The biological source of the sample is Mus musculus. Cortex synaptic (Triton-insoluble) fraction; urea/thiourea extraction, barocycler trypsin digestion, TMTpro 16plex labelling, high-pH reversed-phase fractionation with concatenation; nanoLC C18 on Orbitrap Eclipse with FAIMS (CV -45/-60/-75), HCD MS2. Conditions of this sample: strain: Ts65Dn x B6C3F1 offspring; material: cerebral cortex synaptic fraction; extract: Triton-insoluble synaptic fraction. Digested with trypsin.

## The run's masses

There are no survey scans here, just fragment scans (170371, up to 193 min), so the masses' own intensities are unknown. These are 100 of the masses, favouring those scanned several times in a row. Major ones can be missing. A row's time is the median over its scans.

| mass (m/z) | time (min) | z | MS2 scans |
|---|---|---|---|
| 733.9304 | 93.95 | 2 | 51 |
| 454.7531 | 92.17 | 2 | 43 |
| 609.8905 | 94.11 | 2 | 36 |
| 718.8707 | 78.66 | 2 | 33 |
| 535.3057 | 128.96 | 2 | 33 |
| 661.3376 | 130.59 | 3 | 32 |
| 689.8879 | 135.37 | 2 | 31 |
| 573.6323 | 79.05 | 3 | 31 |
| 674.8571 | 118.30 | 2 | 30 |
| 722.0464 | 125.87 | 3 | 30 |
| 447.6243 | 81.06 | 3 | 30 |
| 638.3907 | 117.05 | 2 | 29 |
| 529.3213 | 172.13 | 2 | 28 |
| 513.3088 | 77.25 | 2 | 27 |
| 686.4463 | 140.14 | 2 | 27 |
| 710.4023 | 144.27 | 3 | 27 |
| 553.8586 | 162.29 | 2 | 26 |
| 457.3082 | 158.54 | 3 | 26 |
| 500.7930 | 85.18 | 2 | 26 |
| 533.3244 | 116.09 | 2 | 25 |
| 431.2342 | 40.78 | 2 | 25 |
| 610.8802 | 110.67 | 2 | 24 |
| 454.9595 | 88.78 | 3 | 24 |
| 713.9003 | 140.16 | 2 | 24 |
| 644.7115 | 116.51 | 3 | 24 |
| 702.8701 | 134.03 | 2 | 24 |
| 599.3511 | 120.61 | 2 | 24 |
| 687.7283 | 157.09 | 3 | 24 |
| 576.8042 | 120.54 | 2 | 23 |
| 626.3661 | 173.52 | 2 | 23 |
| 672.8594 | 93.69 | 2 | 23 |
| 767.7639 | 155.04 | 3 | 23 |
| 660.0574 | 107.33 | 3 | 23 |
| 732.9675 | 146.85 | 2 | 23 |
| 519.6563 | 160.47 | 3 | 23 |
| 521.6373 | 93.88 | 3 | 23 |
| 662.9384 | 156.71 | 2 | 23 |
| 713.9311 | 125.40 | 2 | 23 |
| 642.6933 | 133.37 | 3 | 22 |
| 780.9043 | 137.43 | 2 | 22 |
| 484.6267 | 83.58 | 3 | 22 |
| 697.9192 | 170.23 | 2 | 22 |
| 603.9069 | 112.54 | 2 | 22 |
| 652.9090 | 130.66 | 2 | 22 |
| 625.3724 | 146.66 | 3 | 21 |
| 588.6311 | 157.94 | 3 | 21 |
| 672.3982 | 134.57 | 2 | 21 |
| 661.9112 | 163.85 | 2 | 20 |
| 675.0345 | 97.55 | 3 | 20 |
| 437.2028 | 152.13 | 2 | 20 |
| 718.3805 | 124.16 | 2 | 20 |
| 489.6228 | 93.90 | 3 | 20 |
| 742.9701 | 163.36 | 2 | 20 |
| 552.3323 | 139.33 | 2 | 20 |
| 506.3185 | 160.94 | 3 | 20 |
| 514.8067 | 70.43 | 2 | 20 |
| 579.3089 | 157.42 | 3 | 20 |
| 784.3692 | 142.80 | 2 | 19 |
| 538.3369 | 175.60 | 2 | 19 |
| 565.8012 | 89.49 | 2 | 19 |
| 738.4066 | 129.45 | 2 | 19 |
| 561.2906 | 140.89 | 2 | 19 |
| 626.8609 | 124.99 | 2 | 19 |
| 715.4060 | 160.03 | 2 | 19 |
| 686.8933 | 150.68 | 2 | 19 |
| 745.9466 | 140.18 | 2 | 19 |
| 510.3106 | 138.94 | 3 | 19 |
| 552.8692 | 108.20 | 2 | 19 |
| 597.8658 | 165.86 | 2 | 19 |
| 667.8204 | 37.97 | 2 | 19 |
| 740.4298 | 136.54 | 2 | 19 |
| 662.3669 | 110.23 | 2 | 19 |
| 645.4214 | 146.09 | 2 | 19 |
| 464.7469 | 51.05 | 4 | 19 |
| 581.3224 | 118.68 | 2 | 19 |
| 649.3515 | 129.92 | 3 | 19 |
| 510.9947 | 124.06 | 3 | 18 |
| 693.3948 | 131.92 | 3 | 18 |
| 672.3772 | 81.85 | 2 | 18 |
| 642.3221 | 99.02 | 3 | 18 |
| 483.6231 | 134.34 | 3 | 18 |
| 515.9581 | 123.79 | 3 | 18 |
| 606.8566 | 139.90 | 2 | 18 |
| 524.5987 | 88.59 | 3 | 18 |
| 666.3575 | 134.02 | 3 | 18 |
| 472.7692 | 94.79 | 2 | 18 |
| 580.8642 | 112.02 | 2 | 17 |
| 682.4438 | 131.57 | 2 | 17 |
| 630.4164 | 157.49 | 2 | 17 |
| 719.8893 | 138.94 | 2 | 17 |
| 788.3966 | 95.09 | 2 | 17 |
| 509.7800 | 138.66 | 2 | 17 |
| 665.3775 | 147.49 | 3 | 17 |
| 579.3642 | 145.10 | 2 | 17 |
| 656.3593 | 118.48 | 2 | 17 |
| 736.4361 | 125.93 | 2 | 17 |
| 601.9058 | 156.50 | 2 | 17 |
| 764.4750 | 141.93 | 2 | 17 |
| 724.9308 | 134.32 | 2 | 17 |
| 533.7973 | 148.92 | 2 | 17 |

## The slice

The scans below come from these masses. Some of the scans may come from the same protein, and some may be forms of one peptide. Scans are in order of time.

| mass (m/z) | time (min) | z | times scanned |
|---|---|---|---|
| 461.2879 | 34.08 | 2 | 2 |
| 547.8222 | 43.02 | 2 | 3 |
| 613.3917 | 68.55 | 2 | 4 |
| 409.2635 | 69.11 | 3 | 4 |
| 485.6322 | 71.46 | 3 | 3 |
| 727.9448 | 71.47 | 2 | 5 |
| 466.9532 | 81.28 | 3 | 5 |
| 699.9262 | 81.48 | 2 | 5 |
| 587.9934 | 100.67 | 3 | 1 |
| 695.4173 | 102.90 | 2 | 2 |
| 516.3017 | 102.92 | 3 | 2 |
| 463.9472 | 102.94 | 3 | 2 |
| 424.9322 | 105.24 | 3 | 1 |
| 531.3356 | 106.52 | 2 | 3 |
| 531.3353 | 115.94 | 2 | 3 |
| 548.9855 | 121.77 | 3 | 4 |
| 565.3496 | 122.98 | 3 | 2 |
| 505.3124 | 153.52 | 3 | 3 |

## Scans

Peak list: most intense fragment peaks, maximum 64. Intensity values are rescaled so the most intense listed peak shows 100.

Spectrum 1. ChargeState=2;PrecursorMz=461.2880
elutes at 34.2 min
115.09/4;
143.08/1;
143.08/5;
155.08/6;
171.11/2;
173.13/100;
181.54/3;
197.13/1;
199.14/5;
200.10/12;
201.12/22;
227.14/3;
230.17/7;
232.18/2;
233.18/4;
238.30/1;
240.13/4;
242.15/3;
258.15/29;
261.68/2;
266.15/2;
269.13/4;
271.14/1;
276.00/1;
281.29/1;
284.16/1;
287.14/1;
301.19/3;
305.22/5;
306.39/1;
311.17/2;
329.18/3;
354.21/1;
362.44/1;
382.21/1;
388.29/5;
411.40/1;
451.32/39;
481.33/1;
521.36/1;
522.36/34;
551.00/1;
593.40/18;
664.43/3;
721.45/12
Proposed peptide: SIGAAAK[TMTpro]
ID confidence: 98%
What each peak is: 115.09 [int AA-CO]; 143.08 [int AA]; 171.11 [int IG]; 173.13 [a2]; 200.10 [int GAA]; 201.12 [b2]; 240.13 [b3-H2O]; 242.15 [int IGA]; 258.15 [b3]; 271.14 [int GAAA]; 301.19 [a4]; 305.22 [cleaved tag]; 311.17 [b4-H2O]; 329.18 [b4]; 382.21 [b5-H2O]; 451.32 [y1]; 522.36 [y2]; 593.40 [y3]; 664.43 [y4]; 721.45 [y5]

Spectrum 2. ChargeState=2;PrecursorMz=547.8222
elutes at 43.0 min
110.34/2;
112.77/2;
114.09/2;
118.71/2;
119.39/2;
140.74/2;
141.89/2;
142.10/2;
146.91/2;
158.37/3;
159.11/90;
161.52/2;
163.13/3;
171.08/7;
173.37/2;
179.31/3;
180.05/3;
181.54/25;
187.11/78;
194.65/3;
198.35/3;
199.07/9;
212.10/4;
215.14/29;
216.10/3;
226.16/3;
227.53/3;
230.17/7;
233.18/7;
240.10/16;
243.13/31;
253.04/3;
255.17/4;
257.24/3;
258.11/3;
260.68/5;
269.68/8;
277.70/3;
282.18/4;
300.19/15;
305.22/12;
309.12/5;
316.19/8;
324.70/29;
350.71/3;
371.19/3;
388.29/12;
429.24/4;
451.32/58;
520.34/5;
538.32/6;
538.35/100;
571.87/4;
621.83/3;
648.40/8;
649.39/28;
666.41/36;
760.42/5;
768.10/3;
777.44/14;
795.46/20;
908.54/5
Proposed peptide: SVLEQSK[TMTpro]
ID confidence: 98%
What each peak is: 159.11 [a2]; 187.11 [b2]; 215.14 [int LE-CO]; 216.10 [int QS]; 240.10 [int EQ-H2O]; 243.13 [int LE]; 258.11 [int EQ]; 282.18 [b3-H2O]; 300.19 [b3]; 305.22 [cleaved tag]; 371.19 [int LEQ]; 429.24 [b4]; 451.32 [y1]; 520.34 [y2-H2O]; 538.35 [y2]; 648.40 [y3-H2O]; 649.39 [y3-NH3]; 666.41 [y3]; 777.44 [y4-H2O]; 795.46 [y4]; 908.54 [y5]

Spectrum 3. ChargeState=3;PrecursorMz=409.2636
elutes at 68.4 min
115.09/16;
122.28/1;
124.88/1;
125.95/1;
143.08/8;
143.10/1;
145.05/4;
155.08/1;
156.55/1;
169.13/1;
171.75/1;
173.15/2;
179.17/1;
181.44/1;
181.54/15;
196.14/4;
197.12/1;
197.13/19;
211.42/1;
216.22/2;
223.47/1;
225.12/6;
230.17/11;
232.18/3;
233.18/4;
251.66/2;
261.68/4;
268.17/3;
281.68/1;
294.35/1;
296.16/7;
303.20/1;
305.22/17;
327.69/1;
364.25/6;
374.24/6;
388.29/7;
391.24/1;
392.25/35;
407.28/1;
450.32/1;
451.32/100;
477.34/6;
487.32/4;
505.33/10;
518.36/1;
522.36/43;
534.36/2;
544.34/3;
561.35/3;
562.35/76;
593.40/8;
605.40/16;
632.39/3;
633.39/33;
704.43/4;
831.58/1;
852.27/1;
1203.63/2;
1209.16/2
Compared with scan 1, this peptide measures about 304.21 Da heavier. The peaks in common include that scan's y1, y2 and y3. Moved by the same mass: scan 1's b2 to 505.33, b3 to 562.35, b4 to 633.39.
Proposed peptide: [TMTpro]-SIGAAAK[TMTpro]
ID confidence: 98%
What each peak is: 115.09 [int AA-CO]; 143.08 [int AA]; 261.68 [y2++]; 305.22 [cleaved tag]; 364.25 [a1]; 392.25 [b1]; 451.32 [y1]; 477.34 [a2]; 487.32 [b2-H2O]; 505.33 [b2]; 522.36 [y2]; 534.36 [a3]; 544.34 [b3-H2O]; 562.35 [b3]; 593.40 [y3]; 605.40 [a4]; 633.39 [b4]; 704.43 [b5]

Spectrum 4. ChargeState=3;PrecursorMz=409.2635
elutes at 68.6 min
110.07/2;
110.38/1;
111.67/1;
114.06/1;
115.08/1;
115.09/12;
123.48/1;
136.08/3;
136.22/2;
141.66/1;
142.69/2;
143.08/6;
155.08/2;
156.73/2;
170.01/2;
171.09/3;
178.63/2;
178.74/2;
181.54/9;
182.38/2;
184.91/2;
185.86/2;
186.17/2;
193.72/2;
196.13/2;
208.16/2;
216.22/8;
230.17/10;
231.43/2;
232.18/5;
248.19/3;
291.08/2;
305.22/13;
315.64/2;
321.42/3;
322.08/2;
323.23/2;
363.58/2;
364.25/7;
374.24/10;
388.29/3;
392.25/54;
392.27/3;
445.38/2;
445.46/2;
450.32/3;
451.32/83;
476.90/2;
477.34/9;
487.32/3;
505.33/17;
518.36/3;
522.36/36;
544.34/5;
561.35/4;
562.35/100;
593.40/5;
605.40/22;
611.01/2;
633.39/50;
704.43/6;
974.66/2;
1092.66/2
The same precursor as scan 3 and at about the same time. Recurring here: scan 3's b1, b2, b3, b4, b5, y1, y2 and y3.
Proposed peptide: [TMTpro]-SIGAAAK[TMTpro]
ID confidence: 98%
What each peak is: 115.09 [int AA-CO]; 143.08 [int AA]; 305.22 [cleaved tag]; 364.25 [a1]; 392.25 [b1]; 451.32 [y1]; 477.34 [a2]; 487.32 [b2-H2O]; 505.33 [b2]; 522.36 [y2]; 544.34 [b3-H2O]; 562.35 [b3]; 593.40 [y3]; 605.40 [a4]; 633.39 [b4]; 704.43 [b5]

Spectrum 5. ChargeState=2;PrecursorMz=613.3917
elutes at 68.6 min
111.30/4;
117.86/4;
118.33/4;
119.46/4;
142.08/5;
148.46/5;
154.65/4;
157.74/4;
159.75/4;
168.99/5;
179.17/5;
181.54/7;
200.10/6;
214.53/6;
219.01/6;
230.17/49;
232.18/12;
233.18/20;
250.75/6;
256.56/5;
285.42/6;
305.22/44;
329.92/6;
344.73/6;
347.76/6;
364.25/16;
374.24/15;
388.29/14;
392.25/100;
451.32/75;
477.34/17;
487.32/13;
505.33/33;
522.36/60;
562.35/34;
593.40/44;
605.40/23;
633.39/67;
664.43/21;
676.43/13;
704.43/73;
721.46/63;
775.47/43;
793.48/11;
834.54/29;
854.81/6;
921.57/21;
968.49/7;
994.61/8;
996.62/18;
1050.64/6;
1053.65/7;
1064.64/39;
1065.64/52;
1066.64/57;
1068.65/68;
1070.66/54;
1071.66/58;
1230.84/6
Same neutral mass as scan 3, at another charge and at about the same time. Shared peaks include scan 3's b1, b2, b3, b4, b5, y1, y2 and y3.
Proposed peptide: [TMTpro]-SIGAAAK[TMTpro]
ID confidence: 99%
What each peak is: 200.10 [int GAA]; 305.22 [cleaved tag]; 364.25 [a1]; 392.25 [b1]; 451.32 [y1]; 477.34 [a2]; 487.32 [b2-H2O]; 505.33 [b2]; 522.36 [y2]; 562.35 [b3]; 593.40 [y3]; 605.40 [a4]; 633.39 [b4]; 664.43 [y4]; 676.43 [a5]; 704.43 [b5]; 721.46 [y5]; 775.47 [b6]; 834.54 [y6]

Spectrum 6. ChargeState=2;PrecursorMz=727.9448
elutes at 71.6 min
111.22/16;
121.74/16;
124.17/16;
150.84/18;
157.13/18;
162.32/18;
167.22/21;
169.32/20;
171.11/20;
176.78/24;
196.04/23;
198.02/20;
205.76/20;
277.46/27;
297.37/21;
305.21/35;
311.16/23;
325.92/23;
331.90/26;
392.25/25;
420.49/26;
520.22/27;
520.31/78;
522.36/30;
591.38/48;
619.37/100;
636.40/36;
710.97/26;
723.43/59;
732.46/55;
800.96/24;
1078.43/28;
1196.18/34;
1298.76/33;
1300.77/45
Proposed peptide: [TMTpro]-SQVISNAK[TMTpro]
ID confidence: 99%
What each peak is: 305.21 [cleaved tag]; 392.25 [b1]; 520.31 [b2]; 522.36 [y2]; 591.38 [a3]; 619.37 [b3]; 636.40 [y3]; 723.43 [y4]; 732.46 [b4]

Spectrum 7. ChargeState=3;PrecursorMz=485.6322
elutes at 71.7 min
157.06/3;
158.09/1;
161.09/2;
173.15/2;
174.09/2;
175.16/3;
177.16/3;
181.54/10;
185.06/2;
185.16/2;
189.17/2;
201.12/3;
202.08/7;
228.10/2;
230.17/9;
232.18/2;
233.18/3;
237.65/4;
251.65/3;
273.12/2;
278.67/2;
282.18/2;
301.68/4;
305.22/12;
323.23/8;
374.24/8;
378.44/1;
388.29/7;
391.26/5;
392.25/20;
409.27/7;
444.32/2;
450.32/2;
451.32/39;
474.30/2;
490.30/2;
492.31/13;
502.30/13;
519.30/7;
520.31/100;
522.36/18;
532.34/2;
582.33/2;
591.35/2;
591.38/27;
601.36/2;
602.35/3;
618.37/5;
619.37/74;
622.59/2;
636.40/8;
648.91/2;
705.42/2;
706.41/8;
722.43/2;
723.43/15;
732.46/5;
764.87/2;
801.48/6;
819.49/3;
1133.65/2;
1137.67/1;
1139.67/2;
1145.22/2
Same neutral mass as scan 6, in a different charge state and at about the same time. Shared peaks include scan 6's b1, b2, b3, b4, y2, y3 and y4.
Proposed peptide: [TMTpro]-SQVISNAK[TMTpro]
ID confidence: 99%
What each peak is: 174.09 [int SN-CO]; 201.12 [int IS]; 202.08 [int SN]; 273.12 [int SNA]; 305.22 [cleaved tag]; 392.25 [b1]; 451.32 [y1]; 492.31 [a2]; 502.30 [b2-H2O]; 520.31 [b2]; 522.36 [y2]; 591.38 [a3]; 601.36 [b3-H2O]; 602.35 [b3-NH3]; 619.37 [b3]; 636.40 [y3]; 705.42 [y4-H2O]; 706.41 [y4-NH3]; 723.43 [y4]; 732.46 [b4]; 801.48 [b5-H2O]; 819.49 [b5]

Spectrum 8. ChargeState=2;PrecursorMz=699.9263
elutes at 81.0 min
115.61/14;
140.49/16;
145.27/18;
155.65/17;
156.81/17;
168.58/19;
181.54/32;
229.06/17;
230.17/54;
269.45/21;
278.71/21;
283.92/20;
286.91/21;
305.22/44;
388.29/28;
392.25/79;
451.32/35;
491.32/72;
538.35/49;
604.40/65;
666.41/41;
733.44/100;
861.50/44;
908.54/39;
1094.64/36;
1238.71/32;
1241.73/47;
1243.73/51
Compared with scan 2, this peptide measures about 304.21 Da heavier. The peaks in common include scan 2's y1, y2, y3 and y5. Shifted by that mass: that scan's b2 to 491.32, b3 to 604.40, b4 to 733.44.
Proposed peptide: [TMTpro]-SVLEQSK[TMTpro]
ID confidence: 99%
What each peak is: 305.22 [cleaved tag]; 392.25 [b1]; 451.32 [y1]; 491.32 [b2]; 538.35 [y2]; 604.40 [b3]; 666.41 [y3]; 733.44 [b4]; 861.50 [b5]; 908.54 [y5]

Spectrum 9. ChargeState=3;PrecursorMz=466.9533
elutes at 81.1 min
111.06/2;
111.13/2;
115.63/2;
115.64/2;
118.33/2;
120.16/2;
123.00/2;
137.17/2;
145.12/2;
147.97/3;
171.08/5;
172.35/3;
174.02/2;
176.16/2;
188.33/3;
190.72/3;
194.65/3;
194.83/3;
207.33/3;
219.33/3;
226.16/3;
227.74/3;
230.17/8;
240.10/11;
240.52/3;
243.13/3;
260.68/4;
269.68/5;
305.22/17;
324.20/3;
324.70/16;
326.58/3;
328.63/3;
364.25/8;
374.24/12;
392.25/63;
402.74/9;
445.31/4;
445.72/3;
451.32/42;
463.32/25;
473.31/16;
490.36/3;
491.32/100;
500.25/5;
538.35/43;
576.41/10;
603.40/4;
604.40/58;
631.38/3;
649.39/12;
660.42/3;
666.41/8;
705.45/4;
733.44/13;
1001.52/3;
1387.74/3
The same neutral mass as scan 8, at another charge and at about the same time. Recurring here: that scan's b1, b2, b3, b4, y1, y2 and y3.
Proposed peptide: [TMTpro]-SVLEQSK[TMTpro]
ID confidence: 95%
What each peak is: 226.16 [y1++]; 243.13 [int LE]; 260.68 [y2-H2O++]; 269.68 [y2++]; 305.22 [cleaved tag]; 324.70 [y3-H2O++]; 364.25 [a1]; 392.25 [b1]; 451.32 [y1]; 463.32 [a2]; 473.31 [b2-H2O]; 491.32 [b2]; 538.35 [y2]; 576.41 [a3]; 604.40 [b3]; 649.39 [y3-NH3]; 666.41 [y3]; 705.45 [a4]; 733.44 [b4]

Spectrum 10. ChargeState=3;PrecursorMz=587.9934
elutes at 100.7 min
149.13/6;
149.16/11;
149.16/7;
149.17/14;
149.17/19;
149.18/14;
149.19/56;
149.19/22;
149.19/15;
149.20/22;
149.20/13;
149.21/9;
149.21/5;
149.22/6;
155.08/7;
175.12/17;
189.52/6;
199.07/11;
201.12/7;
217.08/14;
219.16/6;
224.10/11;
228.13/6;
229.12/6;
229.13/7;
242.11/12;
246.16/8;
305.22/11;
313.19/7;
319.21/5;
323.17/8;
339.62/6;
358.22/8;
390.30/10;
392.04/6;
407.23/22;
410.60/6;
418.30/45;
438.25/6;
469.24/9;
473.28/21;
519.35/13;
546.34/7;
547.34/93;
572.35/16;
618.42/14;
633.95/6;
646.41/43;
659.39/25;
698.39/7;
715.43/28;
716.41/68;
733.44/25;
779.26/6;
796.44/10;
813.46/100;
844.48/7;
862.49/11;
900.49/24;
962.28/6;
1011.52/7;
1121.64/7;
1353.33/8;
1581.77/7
Proposed peptide: [TMTpro]-LEVSESPGSVQVAR
ID confidence: 99%
What each peak is: 155.08 [int PG]; 175.12 [y1]; 199.07 [int SE-H2O]; 201.12 [int EV-CO]; 217.08 [int SE]; 224.10 [int SPG-H2O]; 228.13 [int VQ]; 229.12 [int EV]; 229.13 [y2-NH3]; 242.11 [int SPG]; 246.16 [y2]; 305.22 [cleaved tag]; 390.30 [a1]; 407.23 [y8++]; 418.30 [b1]; 469.24 [int PGSVQ]; 473.28 [y4]; 519.35 [a2]; 547.34 [b2]; 572.35 [y5]; 618.42 [a3]; 646.41 [b3]; 659.39 [y6]; 698.39 [y7-H2O]; 715.43 [b4-H2O]; 716.41 [y7]; 733.44 [b4]; 796.44 [y8-NH3]; 813.46 [y8]; 844.48 [b5-H2O]; 862.49 [b5]; 900.49 [y9]; 1011.52 [y10-H2O]

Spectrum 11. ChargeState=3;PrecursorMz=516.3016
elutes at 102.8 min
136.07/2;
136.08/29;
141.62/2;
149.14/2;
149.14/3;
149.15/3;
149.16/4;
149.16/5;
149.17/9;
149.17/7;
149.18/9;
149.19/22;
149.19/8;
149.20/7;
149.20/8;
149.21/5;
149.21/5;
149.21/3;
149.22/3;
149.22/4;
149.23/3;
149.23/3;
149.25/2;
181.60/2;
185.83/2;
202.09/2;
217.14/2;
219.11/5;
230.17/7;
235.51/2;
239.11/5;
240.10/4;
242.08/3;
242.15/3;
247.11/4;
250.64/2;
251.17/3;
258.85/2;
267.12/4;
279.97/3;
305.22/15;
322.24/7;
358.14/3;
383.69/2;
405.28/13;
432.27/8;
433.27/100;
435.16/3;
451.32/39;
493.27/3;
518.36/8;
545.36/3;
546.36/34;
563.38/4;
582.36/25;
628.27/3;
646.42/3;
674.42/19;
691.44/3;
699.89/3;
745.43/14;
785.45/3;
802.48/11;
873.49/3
Proposed peptide: [TMTpro]-QIQQYMK[TMTpro]
ID confidence: 99%
What each peak is: 136.08 [imm(Y)]; 242.15 [int IQ]; 305.22 [cleaved tag]; 405.28 [a1]; 433.27 [b1]; 451.32 [y1]; 518.36 [a2]; 546.36 [b2]; 582.36 [y2]; 646.42 [a3]; 674.42 [b3]; 745.43 [y3]; 785.45 [b4-NH3]; 802.48 [b4]; 873.49 [y4]

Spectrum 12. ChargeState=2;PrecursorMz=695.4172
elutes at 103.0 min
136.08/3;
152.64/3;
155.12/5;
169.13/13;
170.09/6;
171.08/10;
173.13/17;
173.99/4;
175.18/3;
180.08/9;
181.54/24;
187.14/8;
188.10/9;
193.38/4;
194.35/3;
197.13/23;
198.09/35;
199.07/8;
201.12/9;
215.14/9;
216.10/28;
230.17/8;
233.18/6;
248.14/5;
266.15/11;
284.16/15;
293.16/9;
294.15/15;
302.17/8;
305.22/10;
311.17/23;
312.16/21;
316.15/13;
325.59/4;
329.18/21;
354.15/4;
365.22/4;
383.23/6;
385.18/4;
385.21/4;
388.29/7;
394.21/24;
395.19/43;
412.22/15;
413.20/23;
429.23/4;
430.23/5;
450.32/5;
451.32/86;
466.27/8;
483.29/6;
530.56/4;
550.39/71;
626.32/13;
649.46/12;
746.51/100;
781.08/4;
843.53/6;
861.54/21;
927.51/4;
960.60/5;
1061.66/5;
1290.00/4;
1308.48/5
Proposed peptide: QSLTVDPVVK[TMTpro]
ID confidence: 99%
What each peak is: 169.13 [int PV-CO]; 173.13 [int SL-CO]; 187.14 [int LT-CO]; 188.10 [a2]; 197.13 [int PV]; 198.09 [b2-H2O]; 199.07 [b2-NH3]; 201.12 [int SL]; 215.14 [int LT]; 216.10 [b2]; 284.16 [int SLT-H2O]; 302.17 [int SLT]; 305.22 [cleaved tag]; 311.17 [b3-H2O]; 312.16 [b3-NH3]; 316.15 [int TVD]; 329.18 [b3]; 412.22 [b4-H2O]; 413.20 [b4-NH3]; 429.23 [int LTVD]; 430.23 [b4]; 451.32 [y1]; 550.39 [y2]; 626.32 [b6-H2O]; 649.46 [y3]; 746.51 [y4]; 843.53 [y5-H2O]; 861.54 [y5]; 960.60 [y6]; 1061.66 [y7]

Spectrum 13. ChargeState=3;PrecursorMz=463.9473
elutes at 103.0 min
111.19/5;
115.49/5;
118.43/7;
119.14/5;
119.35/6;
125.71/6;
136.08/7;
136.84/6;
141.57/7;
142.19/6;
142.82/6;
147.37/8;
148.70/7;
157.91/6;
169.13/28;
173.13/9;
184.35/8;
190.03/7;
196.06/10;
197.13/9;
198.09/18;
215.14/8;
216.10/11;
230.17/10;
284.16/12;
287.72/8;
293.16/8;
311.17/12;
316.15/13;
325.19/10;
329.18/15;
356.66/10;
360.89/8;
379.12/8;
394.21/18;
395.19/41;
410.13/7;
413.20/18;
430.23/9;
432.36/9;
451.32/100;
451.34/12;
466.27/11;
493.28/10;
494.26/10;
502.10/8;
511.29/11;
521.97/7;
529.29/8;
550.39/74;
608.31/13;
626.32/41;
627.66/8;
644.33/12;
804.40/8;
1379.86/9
The same neutral mass as scan 12, at another charge and at about the same time. The peaks in common include that scan's b2, b3, b4, y1 and y2.
Proposed peptide: QSLTVDPVVK[TMTpro]
ID confidence: 99%
What each peak is: 169.13 [int PV-CO]; 197.13 [int PV]; 198.09 [b2-H2O]; 215.14 [int LT]; 216.10 [b2]; 311.17 [b3-H2O]; 316.15 [int TVD]; 329.18 [b3]; 413.20 [b4-NH3]; 430.23 [b4]; 451.32 [y1]; 511.29 [b5-H2O]; 529.29 [b5]; 550.39 [y2]; 626.32 [b6-H2O]; 644.33 [b6]

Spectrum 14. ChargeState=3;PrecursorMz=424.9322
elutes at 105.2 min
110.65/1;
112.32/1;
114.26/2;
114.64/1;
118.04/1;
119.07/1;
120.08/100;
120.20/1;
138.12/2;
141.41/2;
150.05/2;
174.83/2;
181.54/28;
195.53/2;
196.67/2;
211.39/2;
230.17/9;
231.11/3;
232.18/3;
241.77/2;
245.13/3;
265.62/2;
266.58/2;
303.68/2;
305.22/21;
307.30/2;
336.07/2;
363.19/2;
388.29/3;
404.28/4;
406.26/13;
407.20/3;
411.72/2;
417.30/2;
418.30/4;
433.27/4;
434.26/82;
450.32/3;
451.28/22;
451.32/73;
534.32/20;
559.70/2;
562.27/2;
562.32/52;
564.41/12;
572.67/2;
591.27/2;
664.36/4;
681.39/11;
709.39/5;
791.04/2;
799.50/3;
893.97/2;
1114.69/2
Proposed peptide: no confident match

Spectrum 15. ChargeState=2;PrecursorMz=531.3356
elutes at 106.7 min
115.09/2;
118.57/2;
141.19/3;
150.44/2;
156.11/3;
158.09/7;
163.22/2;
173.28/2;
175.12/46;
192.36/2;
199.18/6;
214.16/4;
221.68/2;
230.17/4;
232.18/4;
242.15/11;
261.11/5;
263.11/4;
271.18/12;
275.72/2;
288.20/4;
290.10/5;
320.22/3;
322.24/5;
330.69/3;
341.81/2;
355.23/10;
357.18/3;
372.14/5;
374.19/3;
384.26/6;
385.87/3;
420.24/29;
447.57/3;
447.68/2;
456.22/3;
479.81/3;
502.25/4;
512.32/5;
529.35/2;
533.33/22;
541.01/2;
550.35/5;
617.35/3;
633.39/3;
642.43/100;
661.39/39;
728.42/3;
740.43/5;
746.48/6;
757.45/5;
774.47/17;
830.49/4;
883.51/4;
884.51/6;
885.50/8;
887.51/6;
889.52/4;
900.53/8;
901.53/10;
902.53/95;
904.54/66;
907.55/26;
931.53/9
Proposed peptide: [TMTpro]-DLAIGLR
ID confidence: 35%
Next best: [TMTpro]-DLAGILR (20%)
The peaks leave doubt about the order of one residue pair.
What each peak is for the first candidate: 158.09 [y1-NH3]; 175.12 [y1]; 242.15 [int AIG]; 271.18 [y2-NH3]; 288.20 [y2]; 355.23 [int LAIG]; 420.24 [b1]; 512.32 [y5-NH3]; 529.35 [y5]; 533.33 [b2]; 642.43 [y6]; 746.48 [a5]; 774.47 [b5]

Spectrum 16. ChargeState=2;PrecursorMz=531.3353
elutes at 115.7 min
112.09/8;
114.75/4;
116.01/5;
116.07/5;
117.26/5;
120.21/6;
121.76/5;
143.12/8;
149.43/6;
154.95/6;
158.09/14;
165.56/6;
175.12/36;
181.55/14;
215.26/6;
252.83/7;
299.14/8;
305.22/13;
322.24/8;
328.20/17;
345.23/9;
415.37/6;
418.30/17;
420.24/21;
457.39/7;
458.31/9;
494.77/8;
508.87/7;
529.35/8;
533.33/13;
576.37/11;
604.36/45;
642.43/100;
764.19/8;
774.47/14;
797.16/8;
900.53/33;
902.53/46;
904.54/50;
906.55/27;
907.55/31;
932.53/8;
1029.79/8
Proposed peptide: [TMTpro]-DLAIGLR
ID confidence: 98%
What each peak is: 112.09 [imm(R-NH3)]; 158.09 [y1-NH3]; 175.12 [y1]; 305.22 [cleaved tag]; 328.20 [y3-NH3]; 345.23 [y3]; 420.24 [b1]; 458.31 [y4]; 529.35 [y5]; 533.33 [b2]; 576.37 [a3]; 604.36 [b3]; 642.43 [y6]; 774.47 [b5]

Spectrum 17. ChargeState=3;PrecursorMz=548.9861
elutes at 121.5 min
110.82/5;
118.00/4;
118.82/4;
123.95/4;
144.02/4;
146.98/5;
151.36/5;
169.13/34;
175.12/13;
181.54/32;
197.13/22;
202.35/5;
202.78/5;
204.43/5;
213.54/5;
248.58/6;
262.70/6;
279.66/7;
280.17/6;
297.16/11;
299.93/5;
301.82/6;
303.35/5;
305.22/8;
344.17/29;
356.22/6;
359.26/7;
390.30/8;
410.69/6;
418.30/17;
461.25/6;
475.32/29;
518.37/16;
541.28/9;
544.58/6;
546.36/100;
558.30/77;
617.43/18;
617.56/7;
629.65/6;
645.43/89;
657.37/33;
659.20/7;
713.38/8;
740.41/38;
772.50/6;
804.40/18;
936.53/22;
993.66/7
Proposed peptide: [TMTpro]-IGAVPVM[Oxidation]VPAQSR
ID confidence: 99%
What each peak is: 169.13 [int VP-CO]; 175.12 [y1]; 197.13 [int VP]; 279.66 [y5++]; 297.16 [int PAQ]; 305.22 [cleaved tag]; 344.17 [int PVM[Oxidation]]; 390.30 [a1]; 418.30 [b1]; 461.25 [y4]; 475.32 [b2]; 518.37 [a3]; 541.28 [y5-NH3]; 546.36 [b3]; 558.30 [y5]; 617.43 [a4]; 645.43 [b4]; 657.37 [y6]; 740.41 [y7-CH4SO]; 804.40 [y7]; 936.53 [y9-CH4SO]

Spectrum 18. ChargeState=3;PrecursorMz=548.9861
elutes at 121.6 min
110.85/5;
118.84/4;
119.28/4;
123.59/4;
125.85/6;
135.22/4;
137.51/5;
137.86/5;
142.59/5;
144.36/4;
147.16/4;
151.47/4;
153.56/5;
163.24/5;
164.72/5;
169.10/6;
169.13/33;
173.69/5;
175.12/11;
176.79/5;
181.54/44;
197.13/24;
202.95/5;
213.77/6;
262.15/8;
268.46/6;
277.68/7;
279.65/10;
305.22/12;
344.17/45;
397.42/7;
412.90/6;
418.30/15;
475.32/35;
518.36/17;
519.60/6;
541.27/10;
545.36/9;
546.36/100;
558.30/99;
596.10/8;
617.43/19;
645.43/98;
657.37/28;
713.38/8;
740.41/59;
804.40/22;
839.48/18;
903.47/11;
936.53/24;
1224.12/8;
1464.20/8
Same precursor as scan 17 and at about the same time. Shared peaks include that scan's b2, b3, b4, y1, y5, y5++, y6 and y7.
Proposed peptide: [TMTpro]-IGAVPVM[Oxidation]VPAQSR
ID confidence: 99%
What each peak is: 169.10 [int PA]; 169.13 [int VP-CO]; 175.12 [y1]; 197.13 [int VP]; 262.15 [y2]; 279.65 [y5++]; 305.22 [cleaved tag]; 344.17 [int PVM[Oxidation]]; 418.30 [b1]; 475.32 [b2]; 518.36 [a3]; 541.27 [y5-NH3]; 546.36 [b3]; 558.30 [y5]; 617.43 [a4]; 645.43 [b4]; 657.37 [y6]; 740.41 [y7-CH4SO]; 804.40 [y7]; 839.48 [y8-CH4SO]; 903.47 [y8]; 936.53 [y9-CH4SO]

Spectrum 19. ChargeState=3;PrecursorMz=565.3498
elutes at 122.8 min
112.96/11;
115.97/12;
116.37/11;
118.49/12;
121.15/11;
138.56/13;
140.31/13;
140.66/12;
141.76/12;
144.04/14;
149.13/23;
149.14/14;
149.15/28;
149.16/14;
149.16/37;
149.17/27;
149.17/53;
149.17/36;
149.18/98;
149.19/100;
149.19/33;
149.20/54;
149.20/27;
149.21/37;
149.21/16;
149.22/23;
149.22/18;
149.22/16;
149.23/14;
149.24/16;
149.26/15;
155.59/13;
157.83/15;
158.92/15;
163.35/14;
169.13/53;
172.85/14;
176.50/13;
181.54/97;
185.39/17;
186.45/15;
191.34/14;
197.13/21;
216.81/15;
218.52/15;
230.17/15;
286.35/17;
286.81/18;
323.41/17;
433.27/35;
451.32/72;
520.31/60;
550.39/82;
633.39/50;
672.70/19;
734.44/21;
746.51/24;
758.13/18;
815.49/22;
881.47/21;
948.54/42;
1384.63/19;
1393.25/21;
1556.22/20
Compared with scan 13, this peptide measures about 304.21 Da heavier. Shared peaks include that scan's y1 and y2. Shifted by that mass: that scan's b2 to 520.31, b3 to 633.39, b4 to 734.44, b6 to 948.54.
Proposed peptide: [TMTpro]-QSLTVDPVVK[TMTpro]
ID confidence: 99%
What each peak is: 433.27 [b1]; 451.32 [y1]; 520.31 [b2]; 550.39 [y2]; 633.39 [b3]; 734.44 [b4]; 746.51 [y4]; 948.54 [b6]

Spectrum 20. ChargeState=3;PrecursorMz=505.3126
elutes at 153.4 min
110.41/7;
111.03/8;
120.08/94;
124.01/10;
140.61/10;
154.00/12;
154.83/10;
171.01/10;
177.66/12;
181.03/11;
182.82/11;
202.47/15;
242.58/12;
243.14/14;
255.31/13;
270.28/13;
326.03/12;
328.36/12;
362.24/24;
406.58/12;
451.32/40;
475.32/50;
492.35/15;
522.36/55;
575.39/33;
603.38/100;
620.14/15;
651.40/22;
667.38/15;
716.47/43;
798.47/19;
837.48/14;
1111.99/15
Proposed peptide: [TMTpro]-GLQLFEAK[TMTpro]
ID confidence: 99%
What each peak is: 120.08 [imm(F)]; 362.24 [b1]; 451.32 [y1]; 475.32 [b2]; 522.36 [y2]; 575.39 [a3]; 603.38 [b3]; 651.40 [y3]; 716.47 [b4]; 798.47 [y4]

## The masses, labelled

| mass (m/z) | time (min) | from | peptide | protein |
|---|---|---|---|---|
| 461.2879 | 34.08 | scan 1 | SIGAAAK[TMTpro] | Hspa4 |
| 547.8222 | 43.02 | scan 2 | SVLEQSK[TMTpro] | Hspa4 |
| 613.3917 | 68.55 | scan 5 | [TMTpro]-SIGAAAK[TMTpro] | Hspa4 |
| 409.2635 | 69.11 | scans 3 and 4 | [TMTpro]-SIGAAAK[TMTpro] | Hspa4 |
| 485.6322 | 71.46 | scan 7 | [TMTpro]-SQVISNAK[TMTpro] | Hspa4 |
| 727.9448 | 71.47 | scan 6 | [TMTpro]-SQVISNAK[TMTpro] | Hspa4 |
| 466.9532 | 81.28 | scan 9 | [TMTpro]-SVLEQSK[TMTpro] | Hspa4 |
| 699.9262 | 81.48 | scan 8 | [TMTpro]-SVLEQSK[TMTpro] | Hspa4 |
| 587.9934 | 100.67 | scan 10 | [TMTpro]-LEVSESPGSVQVAR | Igsf11 |
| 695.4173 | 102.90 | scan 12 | QSLTVDPVVK[TMTpro] | Hspa4 |
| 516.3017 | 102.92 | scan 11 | [TMTpro]-QIQQYMK[TMTpro] | Hspa4 |
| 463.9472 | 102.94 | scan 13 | QSLTVDPVVK[TMTpro] | Hspa4 |
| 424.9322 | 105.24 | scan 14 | unknown | - |
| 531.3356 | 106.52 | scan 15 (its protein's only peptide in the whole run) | [TMTpro]-DLAIGLR (only a guess) | Wdr35, if the peptide is right (rests on one peptide) |
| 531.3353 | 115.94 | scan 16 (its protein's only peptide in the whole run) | [TMTpro]-DLAIGLR | Wdr35 (rests on one peptide) |
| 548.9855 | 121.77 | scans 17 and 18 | [TMTpro]-IGAVPVM[Oxidation]VPAQSR | Igsf11 |
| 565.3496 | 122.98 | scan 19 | [TMTpro]-QSLTVDPVVK[TMTpro] | Hspa4 |
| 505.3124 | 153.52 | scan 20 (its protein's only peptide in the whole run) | [TMTpro]-GLQLFEAK[TMTpro] | Phlda3 (rests on one peptide) |

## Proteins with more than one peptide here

- Scans 1, 2, 3, 4, 5, 6, 7, 8, 9, 11, 12, 13 and 19: 5 peptides of Heat shock 70 kDa protein 4 (Hspa4, Q61316). These scans cover residues 47-61, 323-329, 706-712 and 756-765 of its 841 residues.
- Scans 10, 17 and 18: 2 peptides of Immunoglobulin superfamily member 11 (Igsf11, P0C673). These scans cover residues 23-36 and 411-423 of its 428 residues.